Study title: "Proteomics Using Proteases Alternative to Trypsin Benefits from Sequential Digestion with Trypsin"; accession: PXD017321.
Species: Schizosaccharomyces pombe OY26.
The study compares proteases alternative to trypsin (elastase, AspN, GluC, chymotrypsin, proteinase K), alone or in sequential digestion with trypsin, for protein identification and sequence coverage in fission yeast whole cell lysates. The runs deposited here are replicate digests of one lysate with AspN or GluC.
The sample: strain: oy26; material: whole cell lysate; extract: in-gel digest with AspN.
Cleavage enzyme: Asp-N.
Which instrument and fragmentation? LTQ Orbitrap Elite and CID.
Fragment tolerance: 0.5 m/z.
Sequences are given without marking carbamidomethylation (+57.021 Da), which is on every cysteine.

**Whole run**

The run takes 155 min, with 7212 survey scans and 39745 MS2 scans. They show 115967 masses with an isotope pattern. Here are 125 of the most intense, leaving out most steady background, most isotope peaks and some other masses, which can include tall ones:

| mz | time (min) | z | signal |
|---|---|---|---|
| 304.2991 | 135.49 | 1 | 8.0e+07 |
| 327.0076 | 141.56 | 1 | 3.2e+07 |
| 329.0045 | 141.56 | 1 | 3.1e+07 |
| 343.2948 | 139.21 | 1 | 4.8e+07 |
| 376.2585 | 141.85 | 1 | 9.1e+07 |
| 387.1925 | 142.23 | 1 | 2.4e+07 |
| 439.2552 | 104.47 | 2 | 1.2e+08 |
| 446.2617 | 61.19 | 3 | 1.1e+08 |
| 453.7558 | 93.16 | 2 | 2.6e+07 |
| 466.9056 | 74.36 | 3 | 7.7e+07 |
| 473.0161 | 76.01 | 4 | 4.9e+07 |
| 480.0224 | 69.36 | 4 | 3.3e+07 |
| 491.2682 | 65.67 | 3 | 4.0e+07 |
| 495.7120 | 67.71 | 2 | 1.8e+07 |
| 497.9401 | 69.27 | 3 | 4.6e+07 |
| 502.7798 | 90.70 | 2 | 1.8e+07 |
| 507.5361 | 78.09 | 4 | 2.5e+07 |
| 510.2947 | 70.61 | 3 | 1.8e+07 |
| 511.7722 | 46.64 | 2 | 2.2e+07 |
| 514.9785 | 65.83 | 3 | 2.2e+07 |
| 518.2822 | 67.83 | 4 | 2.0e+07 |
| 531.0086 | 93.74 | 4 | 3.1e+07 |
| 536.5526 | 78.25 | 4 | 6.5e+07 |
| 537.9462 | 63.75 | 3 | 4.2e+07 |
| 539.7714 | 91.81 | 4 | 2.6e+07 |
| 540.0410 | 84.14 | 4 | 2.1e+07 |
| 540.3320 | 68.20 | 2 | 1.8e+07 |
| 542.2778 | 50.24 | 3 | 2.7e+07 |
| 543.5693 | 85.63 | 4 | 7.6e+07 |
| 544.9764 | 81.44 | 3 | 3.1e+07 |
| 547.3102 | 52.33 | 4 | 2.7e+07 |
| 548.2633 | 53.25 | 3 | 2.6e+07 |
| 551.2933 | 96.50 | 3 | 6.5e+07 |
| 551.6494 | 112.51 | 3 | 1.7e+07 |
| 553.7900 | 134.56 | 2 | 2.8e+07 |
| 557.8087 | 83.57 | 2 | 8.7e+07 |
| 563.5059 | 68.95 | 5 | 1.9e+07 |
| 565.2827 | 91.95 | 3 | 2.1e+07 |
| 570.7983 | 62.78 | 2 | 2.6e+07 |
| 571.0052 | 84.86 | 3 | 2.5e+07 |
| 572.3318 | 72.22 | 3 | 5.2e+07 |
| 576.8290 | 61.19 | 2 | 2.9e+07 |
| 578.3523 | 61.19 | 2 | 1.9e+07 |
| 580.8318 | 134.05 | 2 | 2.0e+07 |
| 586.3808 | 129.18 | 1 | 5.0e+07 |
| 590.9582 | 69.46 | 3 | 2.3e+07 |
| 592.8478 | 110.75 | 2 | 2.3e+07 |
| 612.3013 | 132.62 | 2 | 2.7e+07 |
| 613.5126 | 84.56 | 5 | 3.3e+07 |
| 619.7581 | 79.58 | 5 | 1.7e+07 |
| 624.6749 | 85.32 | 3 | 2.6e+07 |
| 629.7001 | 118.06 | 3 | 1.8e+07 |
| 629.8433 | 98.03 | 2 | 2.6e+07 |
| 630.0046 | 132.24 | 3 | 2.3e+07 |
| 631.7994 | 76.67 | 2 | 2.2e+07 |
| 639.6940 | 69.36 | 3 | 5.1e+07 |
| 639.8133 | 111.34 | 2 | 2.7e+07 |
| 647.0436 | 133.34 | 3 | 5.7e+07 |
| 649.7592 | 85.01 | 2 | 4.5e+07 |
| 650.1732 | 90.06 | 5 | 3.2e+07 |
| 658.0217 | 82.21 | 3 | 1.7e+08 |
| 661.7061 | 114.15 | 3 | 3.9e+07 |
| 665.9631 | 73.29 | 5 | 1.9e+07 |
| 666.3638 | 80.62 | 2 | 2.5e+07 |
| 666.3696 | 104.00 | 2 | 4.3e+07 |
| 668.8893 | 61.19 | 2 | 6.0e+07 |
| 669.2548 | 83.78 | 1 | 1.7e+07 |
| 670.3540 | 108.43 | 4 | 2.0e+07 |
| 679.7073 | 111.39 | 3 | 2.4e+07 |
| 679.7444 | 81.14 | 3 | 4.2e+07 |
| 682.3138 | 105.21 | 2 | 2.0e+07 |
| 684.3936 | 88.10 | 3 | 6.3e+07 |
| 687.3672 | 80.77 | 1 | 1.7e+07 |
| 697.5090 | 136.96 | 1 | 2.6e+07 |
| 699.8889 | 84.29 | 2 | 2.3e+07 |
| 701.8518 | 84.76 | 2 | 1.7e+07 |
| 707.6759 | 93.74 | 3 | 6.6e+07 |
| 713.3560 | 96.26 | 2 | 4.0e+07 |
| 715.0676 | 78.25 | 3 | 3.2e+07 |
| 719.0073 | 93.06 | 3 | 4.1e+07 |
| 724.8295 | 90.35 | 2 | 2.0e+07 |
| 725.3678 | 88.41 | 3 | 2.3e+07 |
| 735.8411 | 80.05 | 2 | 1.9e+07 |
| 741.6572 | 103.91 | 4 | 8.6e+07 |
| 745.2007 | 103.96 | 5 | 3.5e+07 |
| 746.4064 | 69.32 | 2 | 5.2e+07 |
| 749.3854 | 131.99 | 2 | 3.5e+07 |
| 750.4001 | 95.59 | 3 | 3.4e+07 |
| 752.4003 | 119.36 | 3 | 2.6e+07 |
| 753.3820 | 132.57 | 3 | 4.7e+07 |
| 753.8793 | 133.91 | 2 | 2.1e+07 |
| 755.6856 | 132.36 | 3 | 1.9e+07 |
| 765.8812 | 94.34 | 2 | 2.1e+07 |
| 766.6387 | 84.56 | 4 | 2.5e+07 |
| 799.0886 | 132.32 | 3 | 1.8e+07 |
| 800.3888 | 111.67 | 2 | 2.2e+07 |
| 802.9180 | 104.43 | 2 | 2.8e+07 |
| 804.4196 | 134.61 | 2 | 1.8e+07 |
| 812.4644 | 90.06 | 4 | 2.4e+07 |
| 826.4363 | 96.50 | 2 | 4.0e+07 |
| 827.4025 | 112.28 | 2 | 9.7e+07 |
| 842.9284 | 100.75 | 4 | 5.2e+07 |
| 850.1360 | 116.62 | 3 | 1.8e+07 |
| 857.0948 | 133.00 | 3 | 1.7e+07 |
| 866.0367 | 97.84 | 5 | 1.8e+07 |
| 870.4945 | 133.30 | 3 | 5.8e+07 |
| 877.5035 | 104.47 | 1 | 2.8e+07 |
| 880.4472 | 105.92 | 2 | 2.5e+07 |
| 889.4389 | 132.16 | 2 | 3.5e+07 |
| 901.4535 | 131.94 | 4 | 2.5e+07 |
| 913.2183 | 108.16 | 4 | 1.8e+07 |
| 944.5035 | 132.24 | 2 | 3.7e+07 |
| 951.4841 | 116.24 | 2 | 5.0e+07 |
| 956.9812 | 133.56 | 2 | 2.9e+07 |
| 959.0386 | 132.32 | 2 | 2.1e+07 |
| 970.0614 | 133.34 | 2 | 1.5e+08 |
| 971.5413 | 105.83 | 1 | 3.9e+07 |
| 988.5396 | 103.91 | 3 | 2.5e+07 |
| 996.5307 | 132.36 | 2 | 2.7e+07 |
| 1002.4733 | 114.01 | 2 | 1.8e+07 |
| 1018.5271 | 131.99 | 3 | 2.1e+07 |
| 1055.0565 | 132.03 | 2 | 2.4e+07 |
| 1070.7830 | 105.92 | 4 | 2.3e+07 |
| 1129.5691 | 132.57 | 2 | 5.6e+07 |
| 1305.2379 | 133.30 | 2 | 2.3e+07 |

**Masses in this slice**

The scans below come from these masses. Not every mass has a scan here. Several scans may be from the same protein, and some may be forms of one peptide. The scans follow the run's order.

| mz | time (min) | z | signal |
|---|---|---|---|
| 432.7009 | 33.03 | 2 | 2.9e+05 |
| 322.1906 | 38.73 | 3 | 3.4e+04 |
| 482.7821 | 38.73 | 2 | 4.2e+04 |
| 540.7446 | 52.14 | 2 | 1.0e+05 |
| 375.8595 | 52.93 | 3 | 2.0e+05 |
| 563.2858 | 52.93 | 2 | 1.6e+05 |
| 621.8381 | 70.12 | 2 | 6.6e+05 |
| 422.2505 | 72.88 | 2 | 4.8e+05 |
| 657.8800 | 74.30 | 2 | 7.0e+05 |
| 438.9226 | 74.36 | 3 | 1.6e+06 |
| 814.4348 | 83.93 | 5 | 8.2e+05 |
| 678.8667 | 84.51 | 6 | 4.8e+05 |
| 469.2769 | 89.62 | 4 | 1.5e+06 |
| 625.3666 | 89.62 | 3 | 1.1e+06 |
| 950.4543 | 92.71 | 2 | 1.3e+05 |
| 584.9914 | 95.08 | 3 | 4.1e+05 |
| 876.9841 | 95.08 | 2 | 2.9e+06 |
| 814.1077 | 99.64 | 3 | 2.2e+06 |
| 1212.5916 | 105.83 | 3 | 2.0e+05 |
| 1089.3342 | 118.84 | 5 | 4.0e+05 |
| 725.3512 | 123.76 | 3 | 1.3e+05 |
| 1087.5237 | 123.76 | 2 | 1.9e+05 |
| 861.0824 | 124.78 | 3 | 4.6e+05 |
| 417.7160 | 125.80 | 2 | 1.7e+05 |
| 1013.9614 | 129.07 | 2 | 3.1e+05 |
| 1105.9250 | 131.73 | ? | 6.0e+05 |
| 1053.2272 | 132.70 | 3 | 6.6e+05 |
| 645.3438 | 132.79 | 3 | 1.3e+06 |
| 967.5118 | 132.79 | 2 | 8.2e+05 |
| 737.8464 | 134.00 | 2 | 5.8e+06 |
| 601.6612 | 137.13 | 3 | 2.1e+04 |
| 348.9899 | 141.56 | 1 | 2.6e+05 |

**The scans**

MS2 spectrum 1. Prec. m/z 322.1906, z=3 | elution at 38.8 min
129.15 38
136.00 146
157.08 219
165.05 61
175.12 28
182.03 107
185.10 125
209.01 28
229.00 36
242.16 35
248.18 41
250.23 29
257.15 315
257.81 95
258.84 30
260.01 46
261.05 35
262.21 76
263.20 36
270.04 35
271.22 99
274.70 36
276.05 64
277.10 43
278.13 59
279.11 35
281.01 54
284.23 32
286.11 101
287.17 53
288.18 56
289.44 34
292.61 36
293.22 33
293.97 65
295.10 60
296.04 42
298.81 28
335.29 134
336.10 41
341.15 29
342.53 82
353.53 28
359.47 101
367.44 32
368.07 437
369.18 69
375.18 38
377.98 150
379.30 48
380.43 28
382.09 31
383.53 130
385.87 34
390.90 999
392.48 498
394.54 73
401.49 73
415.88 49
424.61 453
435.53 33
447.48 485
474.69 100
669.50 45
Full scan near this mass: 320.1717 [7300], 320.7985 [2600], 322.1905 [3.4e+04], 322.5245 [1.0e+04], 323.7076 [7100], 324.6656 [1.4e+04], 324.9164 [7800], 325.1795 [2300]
Identified fragments: 182.03 is y1 +Y, 390.90 is y6++, 447.48 is y7++ +I, 185.10 is b2 +AI, 341.15 is b3 +R, 271.22 is b5++ +SL, 669.50 is b6 +K, 335.29 is b6++, 392.48 is b7++ +N, 157.08 is a2, 136.00 is imm. Y
Rank 1: AIRSLKNY
Assignment confidence: 99%
Alternative assignments: none close
From: V-type proton ATPase catalytic subunit A (vma1, P31406)

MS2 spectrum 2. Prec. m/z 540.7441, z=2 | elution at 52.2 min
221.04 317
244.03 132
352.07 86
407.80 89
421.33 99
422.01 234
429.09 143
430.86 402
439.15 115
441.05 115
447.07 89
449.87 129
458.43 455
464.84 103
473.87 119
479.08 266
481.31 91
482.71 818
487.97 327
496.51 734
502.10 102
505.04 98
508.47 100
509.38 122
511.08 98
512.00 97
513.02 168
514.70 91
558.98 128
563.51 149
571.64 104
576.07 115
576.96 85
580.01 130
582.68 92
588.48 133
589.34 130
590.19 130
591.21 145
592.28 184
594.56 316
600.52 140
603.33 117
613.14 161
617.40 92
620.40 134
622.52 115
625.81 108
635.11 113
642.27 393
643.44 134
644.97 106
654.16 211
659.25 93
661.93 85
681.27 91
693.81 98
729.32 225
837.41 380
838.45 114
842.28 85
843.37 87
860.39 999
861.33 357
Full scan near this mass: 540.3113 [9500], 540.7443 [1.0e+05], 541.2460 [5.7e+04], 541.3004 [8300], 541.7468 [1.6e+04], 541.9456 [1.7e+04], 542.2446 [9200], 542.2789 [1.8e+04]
Identified fragments: 221.04 is y2 +MA, 352.07 is y3 +M, 439.15 is y4 +S, 837.41 is y8, 244.03 is b2 +DQ, 429.09 is b4 +GK, 642.27 is b6 +NV, 729.32 is b7 +S, 860.39 is b8 +M, 430.86 is b8++, 843.37 is b8-NH3, 643.44 is b6 iso1, 838.45 is y8 iso1, 861.33 is b8 iso1
Rank 1: DQGKNVSMMA
Assignment confidence: 95%
Alternative assignments: none close
From: V-type proton ATPase catalytic subunit A (vma1, P31406)

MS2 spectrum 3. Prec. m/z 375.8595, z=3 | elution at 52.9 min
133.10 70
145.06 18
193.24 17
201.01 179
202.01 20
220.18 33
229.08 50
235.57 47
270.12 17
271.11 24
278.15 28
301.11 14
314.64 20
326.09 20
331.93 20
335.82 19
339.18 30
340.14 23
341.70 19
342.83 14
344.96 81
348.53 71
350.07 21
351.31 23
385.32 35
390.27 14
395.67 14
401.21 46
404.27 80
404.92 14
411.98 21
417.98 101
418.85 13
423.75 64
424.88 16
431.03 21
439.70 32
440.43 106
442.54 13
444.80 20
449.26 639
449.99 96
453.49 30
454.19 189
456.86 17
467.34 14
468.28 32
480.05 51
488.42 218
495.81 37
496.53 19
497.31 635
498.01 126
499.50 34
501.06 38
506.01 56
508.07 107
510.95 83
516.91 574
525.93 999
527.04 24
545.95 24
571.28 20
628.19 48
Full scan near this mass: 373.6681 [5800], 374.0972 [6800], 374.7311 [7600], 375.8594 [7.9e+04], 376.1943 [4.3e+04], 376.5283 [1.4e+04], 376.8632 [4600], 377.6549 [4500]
Identified fragments: 133.10 is y2 +GG, 571.28 is y6, 628.19 is y7 +G, 314.64 is y7++, 449.26 is y9++ +RI, 229.08 is b2 +DL, 385.32 is b3 +R, 278.15 is b5++ +IG, 404.27 is b7++ +DH, 454.19 is b8++ +V, 497.31 is b9++ +S, 525.93 is b10++ +G, 440.43 is y9-H2O++, 488.42 is b9-H2O++, 516.91 is b10-H2O++, 201.01 is a2
Rank 1: DLRIGDHVSGG
Assignment confidence: 99%
Alternative assignments: none close
From: V-type proton ATPase catalytic subunit A (vma1, P31406)

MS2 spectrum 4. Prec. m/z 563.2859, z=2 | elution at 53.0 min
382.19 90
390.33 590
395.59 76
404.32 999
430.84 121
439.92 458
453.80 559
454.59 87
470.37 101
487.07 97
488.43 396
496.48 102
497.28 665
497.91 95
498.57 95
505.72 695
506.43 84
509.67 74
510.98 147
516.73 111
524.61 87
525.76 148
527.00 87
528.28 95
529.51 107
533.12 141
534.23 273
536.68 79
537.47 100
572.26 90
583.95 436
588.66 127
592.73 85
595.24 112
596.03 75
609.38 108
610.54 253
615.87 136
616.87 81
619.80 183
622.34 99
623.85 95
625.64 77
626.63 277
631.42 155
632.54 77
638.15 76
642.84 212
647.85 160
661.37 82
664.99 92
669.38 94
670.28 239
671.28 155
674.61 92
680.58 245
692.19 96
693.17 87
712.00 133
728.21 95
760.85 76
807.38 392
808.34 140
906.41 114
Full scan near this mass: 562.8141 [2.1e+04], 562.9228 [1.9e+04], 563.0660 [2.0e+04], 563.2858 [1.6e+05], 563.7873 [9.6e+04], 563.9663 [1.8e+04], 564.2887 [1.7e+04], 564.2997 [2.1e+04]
Identified fragments: 505.72 is y10++, 670.28 is b6, 807.38 is b7 +H, 404.32 is b7++, 906.41 is b8 +V, 453.80 is b8++, 470.37 is a4, 808.34 is b7 iso1
Rank 1: DLRIGDHVSGG
Assignment confidence: 99%
Alternative assignments: none close
From: V-type proton ATPase catalytic subunit A (vma1, P31406)

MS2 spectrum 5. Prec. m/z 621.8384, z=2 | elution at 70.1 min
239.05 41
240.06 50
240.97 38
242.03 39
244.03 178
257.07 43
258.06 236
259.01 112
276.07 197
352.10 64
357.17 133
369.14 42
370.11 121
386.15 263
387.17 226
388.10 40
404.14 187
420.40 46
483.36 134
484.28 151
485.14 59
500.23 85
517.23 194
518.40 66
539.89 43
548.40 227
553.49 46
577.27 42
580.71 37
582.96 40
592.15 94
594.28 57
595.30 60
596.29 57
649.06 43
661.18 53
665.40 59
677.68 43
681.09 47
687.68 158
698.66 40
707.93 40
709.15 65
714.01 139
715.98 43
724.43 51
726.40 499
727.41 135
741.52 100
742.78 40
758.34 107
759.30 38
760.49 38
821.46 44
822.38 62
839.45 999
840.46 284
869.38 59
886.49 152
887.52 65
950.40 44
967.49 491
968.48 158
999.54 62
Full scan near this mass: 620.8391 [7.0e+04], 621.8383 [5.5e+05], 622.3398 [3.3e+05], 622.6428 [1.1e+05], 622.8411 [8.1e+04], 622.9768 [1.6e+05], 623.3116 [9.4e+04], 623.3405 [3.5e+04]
Identified fragments: 276.07 is y2 +QE, 404.14 is y3 +Q, 517.23 is y4 +I, 758.34 is y6 +QI, 886.49 is y7 +K, 999.54 is y8 +I, 244.03 is b2 +DQ, 357.17 is b3 +I, 726.40 is b6 +KQI, 839.45 is b7 +I, 967.49 is b8 +Q, 484.28 is b8++, 548.40 is b9++ +Q, 258.06 is y2-H2O, 386.15 is y3-H2O, 869.38 is y7-NH3, 595.30 is b5-H2O, 821.46 is b7-H2O, 822.38 is b7-NH3, 950.40 is b8-NH3, 500.23 is y4-NH3 or y8++, 518.40 is y4 iso1, 727.41 is b6 iso1, 759.30 is y6 iso1, 840.46 is b7 iso1, 887.52 is y7 iso1, 968.48 is b8 iso1
Rank 1: DQIKQIIQQE
Assignment confidence: 99%
Alternative assignments: none close
From: V-type proton ATPase catalytic subunit A (vma1, P31406)

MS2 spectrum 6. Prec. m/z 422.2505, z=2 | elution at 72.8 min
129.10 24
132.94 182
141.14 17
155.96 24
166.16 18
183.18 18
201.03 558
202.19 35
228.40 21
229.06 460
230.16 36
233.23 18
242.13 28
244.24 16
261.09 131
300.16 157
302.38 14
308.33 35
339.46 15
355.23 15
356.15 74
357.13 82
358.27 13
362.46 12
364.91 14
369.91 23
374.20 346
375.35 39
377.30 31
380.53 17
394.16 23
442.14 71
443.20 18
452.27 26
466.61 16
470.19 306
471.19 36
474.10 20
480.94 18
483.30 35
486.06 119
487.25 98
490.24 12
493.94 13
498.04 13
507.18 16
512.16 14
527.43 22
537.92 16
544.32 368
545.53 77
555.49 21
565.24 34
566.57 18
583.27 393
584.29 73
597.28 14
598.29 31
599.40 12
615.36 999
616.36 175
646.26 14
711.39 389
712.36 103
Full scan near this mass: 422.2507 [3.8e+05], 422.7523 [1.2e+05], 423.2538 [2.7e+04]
Identified fragments: 132.94 is y1 +N, 261.09 is y2 +K, 374.20 is y3 +I, 487.25 is y4 +I, 544.32 is y5 +G, 615.36 is y6 +A, 308.33 is y6++, 229.06 is b2 +DI, 300.16 is b3 +A, 357.13 is b4 +G, 470.19 is b5 +I, 583.27 is b6 +I, 711.39 is b7 +K, 598.29 is y6-NH3, 452.27 is b5-H2O, 565.24 is b6-H2O, 201.03 is a2, 358.27 is b4 iso1, 375.35 is y3 iso1, 471.19 is b5 iso1, 584.29 is b6 iso1, 599.40 is y6-NH3 iso1, 616.36 is y6 iso1, 712.36 is b7 iso1
Rank 1: DIAGIIKN
Assignment confidence: 99%
Alternative assignments: none close
From: V-type proton ATPase catalytic subunit A (vma1, P31406)

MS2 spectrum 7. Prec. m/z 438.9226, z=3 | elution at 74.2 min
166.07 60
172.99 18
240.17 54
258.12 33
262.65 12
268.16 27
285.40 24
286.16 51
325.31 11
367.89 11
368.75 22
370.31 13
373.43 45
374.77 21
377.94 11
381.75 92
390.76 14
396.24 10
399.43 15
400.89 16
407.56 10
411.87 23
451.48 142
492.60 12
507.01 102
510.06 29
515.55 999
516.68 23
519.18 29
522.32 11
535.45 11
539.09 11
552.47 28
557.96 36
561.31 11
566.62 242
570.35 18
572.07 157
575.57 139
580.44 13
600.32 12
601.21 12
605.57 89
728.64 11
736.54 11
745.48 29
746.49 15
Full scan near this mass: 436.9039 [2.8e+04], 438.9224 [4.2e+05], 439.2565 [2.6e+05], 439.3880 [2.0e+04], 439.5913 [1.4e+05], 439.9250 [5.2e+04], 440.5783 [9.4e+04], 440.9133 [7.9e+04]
Identified fragments: 166.07 is y1 +F, 745.48 is y6, 373.43 is y6++, 451.48 is y7++ +R, 515.55 is y8++ +Q, 572.07 is y9++ +I, 286.16 is b3 +DGI, 575.57 is b10++, 507.01 is y8-NH3++, 566.62 is b10-H2O++, 258.12 is a3, 381.75 is y9+++ or b7-H2O++, 746.49 is y6 iso1
Rank 1: DGIQRPLKQIF
Assignment confidence: 99%
Alternative assignments: none close
From: V-type proton ATPase catalytic subunit A (vma1, P31406)

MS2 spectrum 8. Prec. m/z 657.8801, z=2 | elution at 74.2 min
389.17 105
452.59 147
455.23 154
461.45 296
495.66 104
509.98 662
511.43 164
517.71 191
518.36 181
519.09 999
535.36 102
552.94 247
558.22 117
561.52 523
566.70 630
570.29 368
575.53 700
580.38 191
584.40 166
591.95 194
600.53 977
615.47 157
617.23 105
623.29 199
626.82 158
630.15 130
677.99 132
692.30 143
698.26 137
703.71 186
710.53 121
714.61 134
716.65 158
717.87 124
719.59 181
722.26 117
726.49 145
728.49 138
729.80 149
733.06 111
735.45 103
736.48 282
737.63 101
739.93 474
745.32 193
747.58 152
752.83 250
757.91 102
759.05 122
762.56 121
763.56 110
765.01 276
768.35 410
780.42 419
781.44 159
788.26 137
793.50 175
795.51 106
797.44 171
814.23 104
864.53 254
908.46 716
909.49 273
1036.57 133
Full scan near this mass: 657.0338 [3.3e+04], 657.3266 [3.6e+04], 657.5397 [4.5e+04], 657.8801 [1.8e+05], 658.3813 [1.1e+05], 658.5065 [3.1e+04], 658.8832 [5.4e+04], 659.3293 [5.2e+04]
Identified fragments: 535.36 is y4, 745.32 is y6 +PL, 600.53 is y10++, 570.29 is b5, 780.42 is b7 +PL, 908.46 is b8 +K, 1036.57 is b9 +Q, 519.09 is b9++, 575.53 is b10++ +I, 389.17 is y3-H2O, 781.44 is b7 iso1, 909.49 is b8 iso1
Rank 1: DGIQRPLKQIF
Assignment confidence: 99%
Alternative assignments: none close
From: V-type proton ATPase catalytic subunit A (vma1, P31406)

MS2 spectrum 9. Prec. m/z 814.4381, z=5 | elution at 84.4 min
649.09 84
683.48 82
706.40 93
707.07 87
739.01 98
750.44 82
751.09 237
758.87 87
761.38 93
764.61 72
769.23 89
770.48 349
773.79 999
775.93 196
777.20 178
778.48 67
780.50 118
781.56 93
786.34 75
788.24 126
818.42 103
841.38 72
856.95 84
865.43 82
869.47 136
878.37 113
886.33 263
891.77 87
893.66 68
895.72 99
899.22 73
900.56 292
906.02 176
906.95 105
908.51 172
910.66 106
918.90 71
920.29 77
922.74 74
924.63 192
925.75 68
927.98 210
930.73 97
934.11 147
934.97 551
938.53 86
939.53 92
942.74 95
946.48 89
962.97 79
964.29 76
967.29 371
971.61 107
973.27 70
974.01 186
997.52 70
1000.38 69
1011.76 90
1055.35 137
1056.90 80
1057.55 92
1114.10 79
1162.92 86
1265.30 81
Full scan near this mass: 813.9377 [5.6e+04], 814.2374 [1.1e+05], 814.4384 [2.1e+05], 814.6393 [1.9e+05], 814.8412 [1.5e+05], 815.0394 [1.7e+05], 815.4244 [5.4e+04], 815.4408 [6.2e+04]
Identified fragments: 869.47 is y6, 780.50 is b7, 908.51 is b8 +K, 649.09 is b11++ +QIF, 706.40 is b12++ +D, 770.48 is b13++ +K
Rank 1: DGIQRPLKQIFDKSQSIYIPRGINTESLNREHKW via the M+1 peak
Assignment confidence: 85%
Alternative assignments: none close
From: V-type proton ATPase catalytic subunit A (vma1, P31406)

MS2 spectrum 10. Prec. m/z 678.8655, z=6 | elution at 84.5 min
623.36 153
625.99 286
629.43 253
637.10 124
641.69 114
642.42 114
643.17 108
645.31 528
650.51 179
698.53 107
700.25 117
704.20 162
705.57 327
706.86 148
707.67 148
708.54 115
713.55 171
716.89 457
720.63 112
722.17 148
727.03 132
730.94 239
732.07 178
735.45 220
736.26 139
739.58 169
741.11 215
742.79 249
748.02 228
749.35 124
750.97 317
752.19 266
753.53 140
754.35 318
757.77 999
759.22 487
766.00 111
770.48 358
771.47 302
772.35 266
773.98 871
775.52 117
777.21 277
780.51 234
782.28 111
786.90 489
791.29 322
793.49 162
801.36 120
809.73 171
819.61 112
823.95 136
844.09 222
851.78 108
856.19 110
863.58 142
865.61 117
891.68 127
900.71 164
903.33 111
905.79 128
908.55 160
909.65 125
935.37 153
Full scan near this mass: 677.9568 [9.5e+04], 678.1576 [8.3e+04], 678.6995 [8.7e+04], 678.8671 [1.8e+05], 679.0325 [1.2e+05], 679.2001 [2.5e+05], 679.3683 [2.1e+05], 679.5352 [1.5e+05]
Identified fragments: 780.51 is b7, 908.55 is b8 +K, 770.48 is b13++
Rank 1: DGIQRPLKQIFDKSQSIYIPRGINTESLNREHKW via the M+1 peak
Assignment confidence: 75%
Alternative assignments: none close
From: V-type proton ATPase catalytic subunit A (vma1, P31406), if the peptide is right

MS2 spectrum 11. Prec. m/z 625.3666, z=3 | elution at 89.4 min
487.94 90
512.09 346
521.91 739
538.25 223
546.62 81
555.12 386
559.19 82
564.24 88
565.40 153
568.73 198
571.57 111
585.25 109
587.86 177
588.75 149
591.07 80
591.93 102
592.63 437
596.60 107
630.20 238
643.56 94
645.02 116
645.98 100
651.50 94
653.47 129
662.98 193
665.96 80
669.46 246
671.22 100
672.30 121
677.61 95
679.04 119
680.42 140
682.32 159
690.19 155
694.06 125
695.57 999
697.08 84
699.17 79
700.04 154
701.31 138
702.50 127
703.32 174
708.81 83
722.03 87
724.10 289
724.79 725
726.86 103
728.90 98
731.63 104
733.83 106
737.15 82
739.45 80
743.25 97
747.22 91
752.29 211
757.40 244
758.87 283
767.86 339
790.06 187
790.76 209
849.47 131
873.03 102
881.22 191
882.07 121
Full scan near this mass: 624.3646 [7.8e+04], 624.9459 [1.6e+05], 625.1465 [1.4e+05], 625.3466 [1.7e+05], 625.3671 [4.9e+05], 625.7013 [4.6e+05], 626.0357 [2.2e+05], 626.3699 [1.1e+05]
Identified fragments: 767.86 is y13++, 512.09 is y13+++, 881.22 is y16++ +GGI, 669.46 is b13++, 790.06 is b15++ +LK
Rank 1: (+42.01)-AGGIELAKKAIRSLKNY
Assignment confidence: 90%
Alternative assignments: none close
From: V-type proton ATPase catalytic subunit A (vma1, P31406)

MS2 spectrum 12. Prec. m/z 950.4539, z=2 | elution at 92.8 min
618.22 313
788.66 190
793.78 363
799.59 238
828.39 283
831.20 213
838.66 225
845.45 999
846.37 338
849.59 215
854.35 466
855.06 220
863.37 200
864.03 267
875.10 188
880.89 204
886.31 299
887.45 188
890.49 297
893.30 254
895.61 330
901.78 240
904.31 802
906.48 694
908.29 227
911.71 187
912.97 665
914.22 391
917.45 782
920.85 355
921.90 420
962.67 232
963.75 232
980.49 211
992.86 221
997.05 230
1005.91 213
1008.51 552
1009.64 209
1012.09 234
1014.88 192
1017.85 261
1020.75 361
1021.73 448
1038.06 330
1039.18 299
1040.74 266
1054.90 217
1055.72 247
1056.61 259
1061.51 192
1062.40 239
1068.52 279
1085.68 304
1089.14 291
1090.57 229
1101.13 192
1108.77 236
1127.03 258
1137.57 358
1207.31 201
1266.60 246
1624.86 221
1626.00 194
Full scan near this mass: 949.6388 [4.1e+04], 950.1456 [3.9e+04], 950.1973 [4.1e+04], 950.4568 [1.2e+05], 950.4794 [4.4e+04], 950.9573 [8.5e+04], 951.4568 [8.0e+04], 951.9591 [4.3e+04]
Identified fragments: 1055.72 is y10, 893.30 is y16++, 618.22 is b5, 845.45 is b7 +QV, 1008.51 is b8 +Y, 1137.57 is b9 +E, 1266.60 is b10 +E, 1624.86 is b14, 912.97 is b16++ +TV, 828.39 is b7-NH3, 846.37 is b7 iso1, 1009.64 is b8 iso1, 1626.00 is b14 iso1
Rank 1: DKCTIQVYEETSGLTVG
Assignment confidence: 99%
Alternative assignments: none close
From: V-type proton ATPase catalytic subunit A (vma1, P31406)

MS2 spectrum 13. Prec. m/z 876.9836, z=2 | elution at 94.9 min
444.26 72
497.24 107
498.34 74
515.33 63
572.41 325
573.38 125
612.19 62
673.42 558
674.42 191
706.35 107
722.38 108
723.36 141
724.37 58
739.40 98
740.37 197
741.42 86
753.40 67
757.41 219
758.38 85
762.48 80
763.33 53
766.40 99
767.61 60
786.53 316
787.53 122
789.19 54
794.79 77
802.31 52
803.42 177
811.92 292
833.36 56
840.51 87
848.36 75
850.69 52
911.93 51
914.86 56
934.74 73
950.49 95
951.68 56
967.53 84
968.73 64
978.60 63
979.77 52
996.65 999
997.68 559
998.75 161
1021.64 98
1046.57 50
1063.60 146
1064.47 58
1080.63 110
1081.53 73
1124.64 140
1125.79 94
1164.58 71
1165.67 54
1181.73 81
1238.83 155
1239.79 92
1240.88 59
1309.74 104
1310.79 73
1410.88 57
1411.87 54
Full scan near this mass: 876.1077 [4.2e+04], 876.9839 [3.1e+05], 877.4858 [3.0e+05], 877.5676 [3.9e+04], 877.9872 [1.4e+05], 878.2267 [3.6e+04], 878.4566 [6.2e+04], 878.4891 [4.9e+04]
Identified fragments: 572.41 is y5, 673.42 is y6 +T, 786.53 is y7 +L, 996.65 is y9 +PL, 1124.64 is y10 +Q, 1238.83 is y11 +N, 1309.74 is y12 +A, 1410.88 is y13 +T, 444.26 is b4, 757.41 is b7 +ANQ, 967.53 is b9 +PL, 1080.63 is b10 +L, 1181.73 is b11 +T, 978.60 is y9-H2O, 497.24 is b5-H2O, 612.19 is b6-NH3, 739.40 is b7-H2O, 740.37 is b7-NH3, 950.49 is b9-NH3, 1063.60 is b10-NH3, 1164.58 is b11-NH3, 573.38 is y5 iso1, 674.42 is y6 iso1, 741.42 is b7-NH3 iso1, 758.38 is b7 iso1, 787.53 is y7 iso1, 951.68 is b9-NH3 iso1, 997.68 is y9 iso1, 1064.47 is b10-NH3 iso1, 1081.53 is b10 iso1, 1125.79 is y10 iso1, 1165.67 is b11-NH3 iso1, 1239.79 is y11 iso1, 1310.79 is y12 iso1, 1411.87 is y13 iso1
Rank 1: DNLTANQPLLTGQRVL
Assignment confidence: 99%
Alternative assignments: none close
From: V-type proton ATPase catalytic subunit A (vma1, P31406)

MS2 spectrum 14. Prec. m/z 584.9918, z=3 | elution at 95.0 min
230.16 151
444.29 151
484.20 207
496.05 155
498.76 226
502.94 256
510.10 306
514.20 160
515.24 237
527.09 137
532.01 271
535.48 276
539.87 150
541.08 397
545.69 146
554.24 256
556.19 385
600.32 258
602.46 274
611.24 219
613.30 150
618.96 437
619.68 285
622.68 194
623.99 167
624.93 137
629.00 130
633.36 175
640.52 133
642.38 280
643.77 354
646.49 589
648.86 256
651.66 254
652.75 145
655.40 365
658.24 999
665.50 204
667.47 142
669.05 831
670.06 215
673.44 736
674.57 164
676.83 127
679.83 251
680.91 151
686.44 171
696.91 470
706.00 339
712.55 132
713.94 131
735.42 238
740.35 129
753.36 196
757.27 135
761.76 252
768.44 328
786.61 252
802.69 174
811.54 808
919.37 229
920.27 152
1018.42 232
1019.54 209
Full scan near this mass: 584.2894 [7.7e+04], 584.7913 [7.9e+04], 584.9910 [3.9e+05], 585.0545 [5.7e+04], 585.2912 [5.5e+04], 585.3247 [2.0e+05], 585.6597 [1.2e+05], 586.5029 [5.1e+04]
The same neutral mass as scan 13, at another charge and at about the same time. Shared peaks include scan 13's b4, b7, y6 and y7.
Identified fragments: 673.44 is y6, 786.61 is y7 +L, 498.76 is y9++ +PL, 655.40 is y12++ +ANQ, 706.00 is y13++ +T, 230.16 is b2 +DN, 444.29 is b4 +LT, 757.27 is b7 +ANQ, 484.20 is b9++ +PL, 541.08 is b10++ +L, 811.54 is b15++, 740.35 is b7-NH3, 515.24 is y4 or b5, 619.68 is b12++ or y11++, 674.57 is y6 iso1
Rank 1: DNLTANQPLLTGQRVL
Assignment confidence: 99%
Alternative assignments: none close
From: V-type proton ATPase catalytic subunit A (vma1, P31406)

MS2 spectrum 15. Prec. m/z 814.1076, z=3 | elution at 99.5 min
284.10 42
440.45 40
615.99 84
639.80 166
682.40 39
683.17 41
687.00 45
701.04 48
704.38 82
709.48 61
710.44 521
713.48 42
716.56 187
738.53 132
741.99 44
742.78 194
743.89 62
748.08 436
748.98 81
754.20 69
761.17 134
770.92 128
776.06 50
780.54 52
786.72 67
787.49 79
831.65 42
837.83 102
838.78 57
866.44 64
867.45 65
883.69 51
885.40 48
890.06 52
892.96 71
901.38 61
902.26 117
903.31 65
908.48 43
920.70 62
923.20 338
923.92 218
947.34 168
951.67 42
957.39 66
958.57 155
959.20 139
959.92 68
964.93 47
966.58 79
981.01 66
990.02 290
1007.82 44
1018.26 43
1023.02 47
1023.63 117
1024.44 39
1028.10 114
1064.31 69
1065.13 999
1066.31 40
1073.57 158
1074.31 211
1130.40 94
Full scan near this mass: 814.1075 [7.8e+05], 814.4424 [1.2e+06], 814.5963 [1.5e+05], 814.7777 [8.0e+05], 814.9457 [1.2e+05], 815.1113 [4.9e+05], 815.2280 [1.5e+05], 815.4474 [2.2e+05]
Identified fragments: 709.48 is y6, 1065.13 is y20++, 710.44 is y20+++, 704.38 is b13++, 761.17 is b14++ +L, 837.83 is b16++ +GP, 866.44 is b17++ +G, 615.99 is b18+++ +L, 958.57 is b19++ +A, 1023.02 is b20++ +E, 1073.57 is b21++ +T, 1130.40 is b22++ +I, 284.10 is a3, 639.80 is b12++ or b19+++, 923.20 is y18++ or b18++
Rank 1: DPVQRTGKPLSVELGPGLAETIY
Assignment confidence: 99%
Alternative assignments: none close
From: V-type proton ATPase catalytic subunit A (vma1, P31406)

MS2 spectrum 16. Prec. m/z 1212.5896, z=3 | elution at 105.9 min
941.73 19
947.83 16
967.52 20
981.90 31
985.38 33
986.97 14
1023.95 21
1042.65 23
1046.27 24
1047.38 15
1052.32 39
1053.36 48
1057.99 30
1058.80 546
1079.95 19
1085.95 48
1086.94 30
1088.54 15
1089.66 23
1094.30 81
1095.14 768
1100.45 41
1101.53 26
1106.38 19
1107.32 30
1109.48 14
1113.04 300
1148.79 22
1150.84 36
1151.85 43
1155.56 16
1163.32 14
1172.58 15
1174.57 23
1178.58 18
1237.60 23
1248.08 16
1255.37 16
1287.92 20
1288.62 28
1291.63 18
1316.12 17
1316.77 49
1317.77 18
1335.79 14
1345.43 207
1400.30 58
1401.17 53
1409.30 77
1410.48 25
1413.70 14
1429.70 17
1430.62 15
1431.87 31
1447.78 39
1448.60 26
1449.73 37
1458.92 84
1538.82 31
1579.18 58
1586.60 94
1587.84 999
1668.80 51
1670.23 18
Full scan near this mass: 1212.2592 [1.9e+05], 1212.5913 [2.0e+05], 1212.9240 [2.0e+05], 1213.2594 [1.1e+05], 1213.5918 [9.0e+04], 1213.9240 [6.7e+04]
Identified fragments: 1095.14 is y21++, 1151.85 is y22++ +I, 1237.60 is y24++ +TA, 1345.43 is y27++ +GGT, 1409.30 is y28++ +Q, 1458.92 is y29++ +V, 1538.82 is y30++ +C, 1058.80 is y31+++ +P, 1668.80 is y32++ +Y, 1113.04 is y32+++, 1447.78 is b14, 1448.60 is b14 iso1
Rank 1: DALYPCVQGGTTAIPGAFGCGKTVISQSLSKYSN(+0.98)S
Assignment confidence: 45%
Alternative assignments: DALYPCVQGGTTAIPGAFGCGKTVISQSLSKYSNS via the M+1 peak (confidence 30%); DALYPCVQGGTTAIPGAFGCGKTVISQ(+0.98)SLSKYSNS (confidence 10%)
From: V-type proton ATPase catalytic subunit A (vma1, P31406)

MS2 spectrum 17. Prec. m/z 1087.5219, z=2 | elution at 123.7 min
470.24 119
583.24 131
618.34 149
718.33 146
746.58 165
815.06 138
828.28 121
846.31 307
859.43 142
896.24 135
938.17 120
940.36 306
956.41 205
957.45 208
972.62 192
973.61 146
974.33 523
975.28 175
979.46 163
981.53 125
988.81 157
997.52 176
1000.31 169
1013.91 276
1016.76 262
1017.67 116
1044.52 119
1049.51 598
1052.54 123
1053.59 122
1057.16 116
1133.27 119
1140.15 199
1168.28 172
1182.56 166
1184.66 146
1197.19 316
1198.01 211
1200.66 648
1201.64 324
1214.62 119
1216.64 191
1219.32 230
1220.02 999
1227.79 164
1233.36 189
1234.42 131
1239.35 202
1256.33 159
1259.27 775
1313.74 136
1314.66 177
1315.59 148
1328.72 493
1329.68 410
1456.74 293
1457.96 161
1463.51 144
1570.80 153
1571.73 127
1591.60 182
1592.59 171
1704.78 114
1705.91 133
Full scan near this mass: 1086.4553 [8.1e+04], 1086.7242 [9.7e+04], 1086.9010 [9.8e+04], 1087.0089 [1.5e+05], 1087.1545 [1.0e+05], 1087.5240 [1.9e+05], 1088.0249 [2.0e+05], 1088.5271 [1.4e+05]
Compared with scan 6, this peptide measures about 1330.54 Da heavier. Shared peaks include scan 6's b5 and b6. Shifted by that mass: that scan's y1 to 1463.51 (y12 here), y2 to 1591.60 (y13 here), y3 to 1704.78 (y14 here).
Identified fragments: 718.33 is y6, 846.31 is y7 +Q, 974.33 is y8 +Q, 1463.51 is y12, 1591.60 is y13 +K, 1704.78 is y14 +I, 938.17 is y16++ +GI, 470.24 is b5, 583.24 is b6 +I, 940.36 is b9 +KND, 1200.66 is b11 +FL, 1328.72 is b12 +Q, 1456.74 is b13 +Q, 1570.80 is b14 +N, 828.28 is y7-H2O, 1182.56 is b11-H2O, 975.28 is y8 iso1, 1201.64 is b11 iso1, 1329.68 is b12 iso1, 1571.73 is b14 iso1, 1592.59 is y13 iso1, 1705.91 is y14 iso1
Rank 1: DIAGIIKNDFLQQNGYSDY
Assignment confidence: 99%
Alternative assignments: none close
From: V-type proton ATPase catalytic subunit A (vma1, P31406)

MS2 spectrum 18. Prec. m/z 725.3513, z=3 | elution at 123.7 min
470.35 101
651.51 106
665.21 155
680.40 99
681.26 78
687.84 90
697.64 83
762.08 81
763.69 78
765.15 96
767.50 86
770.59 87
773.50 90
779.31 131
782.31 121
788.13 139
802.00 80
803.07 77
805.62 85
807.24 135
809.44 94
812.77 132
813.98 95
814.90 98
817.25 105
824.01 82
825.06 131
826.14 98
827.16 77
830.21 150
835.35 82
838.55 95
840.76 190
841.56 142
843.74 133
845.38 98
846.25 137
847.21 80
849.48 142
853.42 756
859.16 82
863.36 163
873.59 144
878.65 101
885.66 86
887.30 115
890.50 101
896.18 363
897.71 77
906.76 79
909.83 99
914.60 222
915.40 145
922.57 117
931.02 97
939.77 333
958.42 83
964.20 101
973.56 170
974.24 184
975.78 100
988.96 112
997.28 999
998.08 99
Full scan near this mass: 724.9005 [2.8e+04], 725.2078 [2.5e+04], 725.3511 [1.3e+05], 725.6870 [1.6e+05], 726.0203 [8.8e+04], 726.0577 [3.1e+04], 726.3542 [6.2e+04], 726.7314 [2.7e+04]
Identified fragments: 846.25 is y7, 974.24 is y8 +Q, 973.56 is y17++, 896.18 is b16++, 939.77 is b17++ +S, 997.28 is b18++ +D, 847.21 is y7 iso1
Rank 1: DIAGIIKNDFLQQNGYSDY
Assignment confidence: 99%
Alternative assignments: none close
From: V-type proton ATPase catalytic subunit A (vma1, P31406)

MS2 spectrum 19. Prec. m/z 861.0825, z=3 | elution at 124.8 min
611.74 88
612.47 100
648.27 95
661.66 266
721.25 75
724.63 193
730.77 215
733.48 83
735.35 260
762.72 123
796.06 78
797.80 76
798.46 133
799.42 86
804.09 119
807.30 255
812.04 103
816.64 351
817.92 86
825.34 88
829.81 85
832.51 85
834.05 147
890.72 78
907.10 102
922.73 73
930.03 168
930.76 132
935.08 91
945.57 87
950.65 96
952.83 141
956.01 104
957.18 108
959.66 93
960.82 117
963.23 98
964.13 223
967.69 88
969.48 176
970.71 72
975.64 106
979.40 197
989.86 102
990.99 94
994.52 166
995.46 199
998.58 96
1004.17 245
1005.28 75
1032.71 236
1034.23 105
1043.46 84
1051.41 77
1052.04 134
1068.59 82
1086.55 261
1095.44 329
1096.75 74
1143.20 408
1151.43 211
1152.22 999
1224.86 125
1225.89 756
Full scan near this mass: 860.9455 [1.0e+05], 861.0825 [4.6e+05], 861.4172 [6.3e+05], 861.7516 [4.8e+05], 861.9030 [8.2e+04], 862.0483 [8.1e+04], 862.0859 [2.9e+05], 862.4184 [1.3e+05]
Identified fragments: 969.48 is y8, 611.74 is b12++, 661.66 is b13++ +V, 930.03 is b18++, 994.52 is b19++ +E, 1051.41 is b20++ +N, 1095.44 is b21++ +S, 797.80 is b16-H2O++, 807.30 is b7 or b16++
Rank 1: DLRIGDHVSGGDVFGSVFENSLFN
Assignment confidence: 99%
Alternative assignments: none close
From: V-type proton ATPase catalytic subunit A (vma1, P31406)

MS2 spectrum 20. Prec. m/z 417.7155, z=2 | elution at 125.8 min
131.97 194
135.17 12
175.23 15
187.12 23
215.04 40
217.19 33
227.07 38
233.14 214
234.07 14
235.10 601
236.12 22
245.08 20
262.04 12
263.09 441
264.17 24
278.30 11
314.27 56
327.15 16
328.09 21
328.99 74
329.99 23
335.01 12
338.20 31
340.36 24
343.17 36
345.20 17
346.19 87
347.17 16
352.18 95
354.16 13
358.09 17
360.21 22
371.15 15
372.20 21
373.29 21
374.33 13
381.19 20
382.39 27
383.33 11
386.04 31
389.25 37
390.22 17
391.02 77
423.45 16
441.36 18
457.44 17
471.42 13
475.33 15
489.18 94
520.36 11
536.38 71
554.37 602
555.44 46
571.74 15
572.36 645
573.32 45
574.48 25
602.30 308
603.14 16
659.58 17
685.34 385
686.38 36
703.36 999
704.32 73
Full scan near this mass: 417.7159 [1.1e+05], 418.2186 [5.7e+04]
Identified fragments: 131.97 is y1 +I, 233.14 is y2 +T, 346.19 is y3 +L, 572.36 is y5 +PE, 263.09 is b2 +DF, 360.21 is b3 +P, 489.18 is b4 +E, 602.30 is b5 +L, 703.36 is b6 +T, 215.04 is y2-H2O, 245.08 is b2-H2O, 685.34 is b6-H2O, 235.10 is a2, 573.32 is y5 iso1, 603.14 is b5 iso1, 686.38 is b6-H2O iso1, 704.32 is b6 iso1
Rank 1: DFPELTI
Assignment confidence: 99%
Alternative assignments: none close
From: V-type proton ATPase catalytic subunit A (vma1, P31406)

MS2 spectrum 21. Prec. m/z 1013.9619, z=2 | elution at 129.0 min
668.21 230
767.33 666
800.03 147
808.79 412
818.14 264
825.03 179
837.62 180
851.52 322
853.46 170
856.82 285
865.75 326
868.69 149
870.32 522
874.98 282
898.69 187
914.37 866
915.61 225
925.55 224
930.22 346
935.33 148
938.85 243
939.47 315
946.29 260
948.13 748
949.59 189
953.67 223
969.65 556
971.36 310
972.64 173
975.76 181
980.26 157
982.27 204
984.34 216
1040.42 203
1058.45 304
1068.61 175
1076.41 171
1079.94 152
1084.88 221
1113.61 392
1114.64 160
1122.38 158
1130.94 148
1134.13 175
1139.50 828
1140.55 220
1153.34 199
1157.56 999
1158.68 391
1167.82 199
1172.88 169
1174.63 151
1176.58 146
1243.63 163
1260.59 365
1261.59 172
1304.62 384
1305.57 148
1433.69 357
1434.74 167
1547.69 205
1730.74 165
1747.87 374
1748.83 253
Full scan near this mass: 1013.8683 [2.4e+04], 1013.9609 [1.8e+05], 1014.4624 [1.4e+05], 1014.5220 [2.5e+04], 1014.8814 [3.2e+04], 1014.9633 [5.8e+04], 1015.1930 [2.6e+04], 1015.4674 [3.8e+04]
Identified fragments: 870.32 is y7, 969.65 is y8 +V, 1113.61 is y10 +GS, 1260.59 is y11 +F, 668.21 is b7, 767.33 is b8 +V, 914.37 is b9 +F, 971.36 is b10 +G, 1058.45 is b11 +S, 1157.56 is b12 +V, 1304.62 is b13 +F, 1433.69 is b14 +E, 1547.69 is b15 +N, 1747.87 is b17 +SL, 948.13 is b18++ +F, 853.46 is y7-NH3, 1040.42 is b11-H2O, 1139.50 is b12-H2O, 1730.74 is b17-NH3, 1114.64 is y10 iso1, 1140.55 is b12-H2O iso1, 1158.68 is b12 iso1, 1261.59 is y11 iso1, 1305.57 is b13 iso1, 1434.74 is b14 iso1, 1748.83 is b17 iso1
Rank 1: DHVSGGDVFGSVFENSLFN
Assignment confidence: 99%
Alternative assignments: none close
From: V-type proton ATPase catalytic subunit A (vma1, P31406)

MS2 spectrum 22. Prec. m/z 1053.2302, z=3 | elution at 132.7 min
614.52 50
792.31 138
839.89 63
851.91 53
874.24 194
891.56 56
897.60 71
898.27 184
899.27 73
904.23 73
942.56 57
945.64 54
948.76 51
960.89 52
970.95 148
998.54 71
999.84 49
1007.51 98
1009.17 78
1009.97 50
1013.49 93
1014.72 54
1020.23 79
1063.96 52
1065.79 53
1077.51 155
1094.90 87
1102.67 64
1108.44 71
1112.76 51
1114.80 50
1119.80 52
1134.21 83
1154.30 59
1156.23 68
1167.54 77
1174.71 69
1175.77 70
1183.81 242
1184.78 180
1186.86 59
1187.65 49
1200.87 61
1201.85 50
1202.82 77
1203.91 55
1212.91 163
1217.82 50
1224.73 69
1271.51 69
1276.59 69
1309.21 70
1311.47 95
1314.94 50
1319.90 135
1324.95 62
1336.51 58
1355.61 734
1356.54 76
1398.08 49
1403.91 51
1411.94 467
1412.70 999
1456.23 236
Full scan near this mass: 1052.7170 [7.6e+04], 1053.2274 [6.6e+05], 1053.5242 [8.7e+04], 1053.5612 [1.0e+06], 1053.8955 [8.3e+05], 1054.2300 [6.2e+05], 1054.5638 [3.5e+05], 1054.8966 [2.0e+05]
Identified fragments: 792.31 is y8, 1224.73 is b10, 1013.49 is b17++, 1134.21 is b19++ +QL, 1183.81 is b20++ +V, 1319.90 is b23++ +GKS, 1355.61 is b24++ +A, 1411.94 is b25++ +L, 970.95 is b26+++ +S, 1077.51 is b18++ or b9-H2O
Rank 1: DQIKQIIQQEDSMLEIIQLVGKSALSET
Assignment confidence: 90%
Alternative assignments: none close
From: V-type proton ATPase catalytic subunit A (vma1, P31406)

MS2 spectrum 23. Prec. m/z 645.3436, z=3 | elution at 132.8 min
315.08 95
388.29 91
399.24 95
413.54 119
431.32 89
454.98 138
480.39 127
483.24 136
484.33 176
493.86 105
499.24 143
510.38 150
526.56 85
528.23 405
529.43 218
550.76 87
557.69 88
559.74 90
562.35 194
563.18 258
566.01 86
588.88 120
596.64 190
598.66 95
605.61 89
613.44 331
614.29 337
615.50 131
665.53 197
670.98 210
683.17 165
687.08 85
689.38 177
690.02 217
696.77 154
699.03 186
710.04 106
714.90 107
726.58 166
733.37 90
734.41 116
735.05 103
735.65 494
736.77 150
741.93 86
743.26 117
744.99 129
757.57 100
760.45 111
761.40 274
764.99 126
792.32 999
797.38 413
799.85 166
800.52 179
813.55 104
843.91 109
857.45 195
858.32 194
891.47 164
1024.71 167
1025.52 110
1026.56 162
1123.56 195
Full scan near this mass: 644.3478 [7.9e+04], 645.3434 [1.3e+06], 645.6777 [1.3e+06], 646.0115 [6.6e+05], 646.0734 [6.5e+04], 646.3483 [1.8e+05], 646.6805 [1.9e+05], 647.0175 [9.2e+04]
Identified fragments: 792.32 is y8, 891.47 is y9 +V, 689.38 is b6, 735.65 is y7 or y14-H2O++
Rank 1: DSMLEIIQLVGKSALSET
Assignment confidence: 90%
Alternative assignments: none close
From: V-type proton ATPase catalytic subunit A (vma1, P31406)

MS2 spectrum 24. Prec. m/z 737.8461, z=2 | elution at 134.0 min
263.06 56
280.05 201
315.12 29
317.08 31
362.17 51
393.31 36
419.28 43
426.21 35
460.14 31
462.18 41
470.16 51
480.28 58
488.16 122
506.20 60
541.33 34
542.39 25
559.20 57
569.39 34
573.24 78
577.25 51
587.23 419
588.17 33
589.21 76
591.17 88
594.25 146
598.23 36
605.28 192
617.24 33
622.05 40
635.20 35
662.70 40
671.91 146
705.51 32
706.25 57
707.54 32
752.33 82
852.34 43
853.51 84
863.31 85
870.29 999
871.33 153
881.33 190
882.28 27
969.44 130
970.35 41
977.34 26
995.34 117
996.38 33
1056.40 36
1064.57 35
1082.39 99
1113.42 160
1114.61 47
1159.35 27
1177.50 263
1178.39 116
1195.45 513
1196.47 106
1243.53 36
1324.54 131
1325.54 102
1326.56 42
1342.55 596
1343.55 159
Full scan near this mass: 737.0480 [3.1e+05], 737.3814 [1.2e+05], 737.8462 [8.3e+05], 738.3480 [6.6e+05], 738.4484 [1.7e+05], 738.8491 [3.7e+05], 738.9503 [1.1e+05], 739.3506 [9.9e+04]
Against scan 21, this peptide measures about 552.23 Da lighter. Shared peaks include that scan's y7, y8 and y10. Shifted by that mass: that scan's b9 to 362.17 (b3 here), b11 to 506.20 (b5 here), b12 to 605.28 (b6 here), b13 to 752.33 (b7 here), b14 to 881.33 (b8 here).
Identified fragments: 280.05 is y2 +FN, 480.28 is y4 +SL, 594.25 is y5 +N, 870.29 is y7 +FE, 969.44 is y8 +V, 1056.40 is y9 +S, 1113.42 is y10 +G, 362.17 is b3 +DVF, 506.20 is b5 +GS, 605.28 is b6 +V, 752.33 is b7 +F, 881.33 is b8 +E, 995.34 is b9 +N, 1082.39 is b10 +S, 1195.45 is b11 +L, 1342.55 is b12 +F, 263.06 is y2-NH3, 462.18 is y4-H2O, 706.25 is y6-NH3, 852.34 is y7-H2O, 1243.53 is y11-NH3, 488.16 is b5-H2O, 587.23 is b6-H2O, 863.31 is b8-H2O, 977.34 is b9-H2O, 1177.50 is b11-H2O, 1324.54 is b12-H2O, 588.17 is b6-H2O iso1, 871.33 is y7 iso1, 882.28 is b8 iso1, 970.35 is y8 iso1, 996.38 is b9 iso1, 1114.61 is y10 iso1, 1178.39 is b11-H2O iso1, 1196.47 is b11 iso1, 1343.55 is b12 iso1
Rank 1: DVFGSVFENSLFN
Assignment confidence: 99%
Alternative assignments: none close
From: V-type proton ATPase catalytic subunit A (vma1, P31406)

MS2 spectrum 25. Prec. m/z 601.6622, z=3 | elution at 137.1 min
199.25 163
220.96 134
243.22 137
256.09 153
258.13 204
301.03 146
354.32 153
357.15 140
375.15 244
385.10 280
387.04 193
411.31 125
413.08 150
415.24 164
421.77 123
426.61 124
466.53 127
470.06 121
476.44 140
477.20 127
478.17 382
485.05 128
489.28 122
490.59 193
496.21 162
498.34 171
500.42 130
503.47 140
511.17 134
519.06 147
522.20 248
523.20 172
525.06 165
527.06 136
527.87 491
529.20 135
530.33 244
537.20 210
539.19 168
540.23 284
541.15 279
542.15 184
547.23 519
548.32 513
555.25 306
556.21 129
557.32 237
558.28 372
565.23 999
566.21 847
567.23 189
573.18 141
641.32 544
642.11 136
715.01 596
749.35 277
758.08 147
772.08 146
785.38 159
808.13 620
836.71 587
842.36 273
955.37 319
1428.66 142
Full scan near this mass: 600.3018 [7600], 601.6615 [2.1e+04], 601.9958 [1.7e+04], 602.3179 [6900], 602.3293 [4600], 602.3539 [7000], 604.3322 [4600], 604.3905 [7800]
Identified fragments: 375.15 is y3 +WGL, 522.20 is y4 +F, 749.35 is y6 +QV, 413.08 is b4, 785.38 is b8, 842.36 is b9 +G, 421.77 is b9++, 955.37 is b10 +I, 478.17 is b10++, 527.87 is b11++ +V, 641.32 is b13++ +QV, 1428.66 is b14 +F, 715.01 is b14++, 808.13 is b15++ +W, 836.71 is b16++ +G, 357.15 is y3-H2O
Rank 1: DPVTSATLGIVQVFWGL
Assignment confidence: 90%
Alternative assignments: none close
From: V-type proton ATPase catalytic subunit A (vma1, P31406)

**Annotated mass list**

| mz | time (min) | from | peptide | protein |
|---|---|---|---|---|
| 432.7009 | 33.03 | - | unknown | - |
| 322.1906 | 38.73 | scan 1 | AIRSLKNY | vma1 |
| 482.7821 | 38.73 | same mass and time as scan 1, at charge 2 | AIRSLKNY | vma1 |
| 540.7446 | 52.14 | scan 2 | DQGKNVSMMA | vma1 |
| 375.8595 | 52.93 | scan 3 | DLRIGDHVSGG | vma1 |
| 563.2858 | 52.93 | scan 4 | DLRIGDHVSGG | vma1 |
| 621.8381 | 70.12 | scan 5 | DQIKQIIQQE | vma1 |
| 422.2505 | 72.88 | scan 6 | DIAGIIKN | vma1 |
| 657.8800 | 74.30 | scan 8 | DGIQRPLKQIF | vma1 |
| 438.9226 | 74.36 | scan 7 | DGIQRPLKQIF | vma1 |
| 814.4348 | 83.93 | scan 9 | DGIQRPLKQIFDKSQSIYIPRGINTESLNREHKW via the M+1 peak | vma1 |
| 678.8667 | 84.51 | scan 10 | DGIQRPLKQIFDKSQSIYIPRGINTESLNREHKW via the M+1 peak (uncertain) | vma1, if the peptide is right |
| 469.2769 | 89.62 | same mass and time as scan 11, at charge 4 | (+42.01)-AGGIELAKKAIRSLKNY | vma1 |
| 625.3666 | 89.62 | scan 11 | (+42.01)-AGGIELAKKAIRSLKNY | vma1 |
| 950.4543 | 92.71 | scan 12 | DKCTIQVYEETSGLTVG | vma1 |
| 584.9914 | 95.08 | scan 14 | DNLTANQPLLTGQRVL | vma1 |
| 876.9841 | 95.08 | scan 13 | DNLTANQPLLTGQRVL | vma1 |
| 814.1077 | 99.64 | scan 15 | DPVQRTGKPLSVELGPGLAETIY | vma1 |
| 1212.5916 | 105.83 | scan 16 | DALYPCVQGGTTAIPGAFGCGKTVISQSLSKYSN(+0.98)S (uncertain) | vma1 |
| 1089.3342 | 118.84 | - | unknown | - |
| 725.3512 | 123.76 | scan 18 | DIAGIIKNDFLQQNGYSDY | vma1 |
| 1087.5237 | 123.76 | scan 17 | DIAGIIKNDFLQQNGYSDY | vma1 |
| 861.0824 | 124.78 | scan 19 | DLRIGDHVSGGDVFGSVFENSLFN | vma1 |
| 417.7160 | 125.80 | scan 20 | DFPELTI | vma1 |
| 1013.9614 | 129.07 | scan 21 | DHVSGGDVFGSVFENSLFN | vma1 |
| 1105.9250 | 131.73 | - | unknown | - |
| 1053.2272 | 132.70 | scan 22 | DQIKQIIQQEDSMLEIIQLVGKSALSET | vma1 |
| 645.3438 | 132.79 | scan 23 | DSMLEIIQLVGKSALSET | vma1 |
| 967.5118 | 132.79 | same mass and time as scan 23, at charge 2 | DSMLEIIQLVGKSALSET | vma1 |
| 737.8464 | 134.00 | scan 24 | DVFGSVFENSLFN | vma1 |
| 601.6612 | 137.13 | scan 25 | DPVTSATLGIVQVFWGL | vma1 |
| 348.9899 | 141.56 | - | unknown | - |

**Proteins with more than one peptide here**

- Scans 1, 2, 3, 4, 5, 6, 7, 8, 9, 11, 12, 13, 14, 15, 16, 17, 18, 19, 20, 21, 22, 23, 24 and 25: 20 peptides of V-type proton ATPase catalytic subunit A (vma1, P31406). These scans cover residues 2-18, 67-140, 147-170, 227-277, 298-304, 347-356, 427-443, 485-512 and 518-536 of its 619 residues. Scan 10 may belong here too.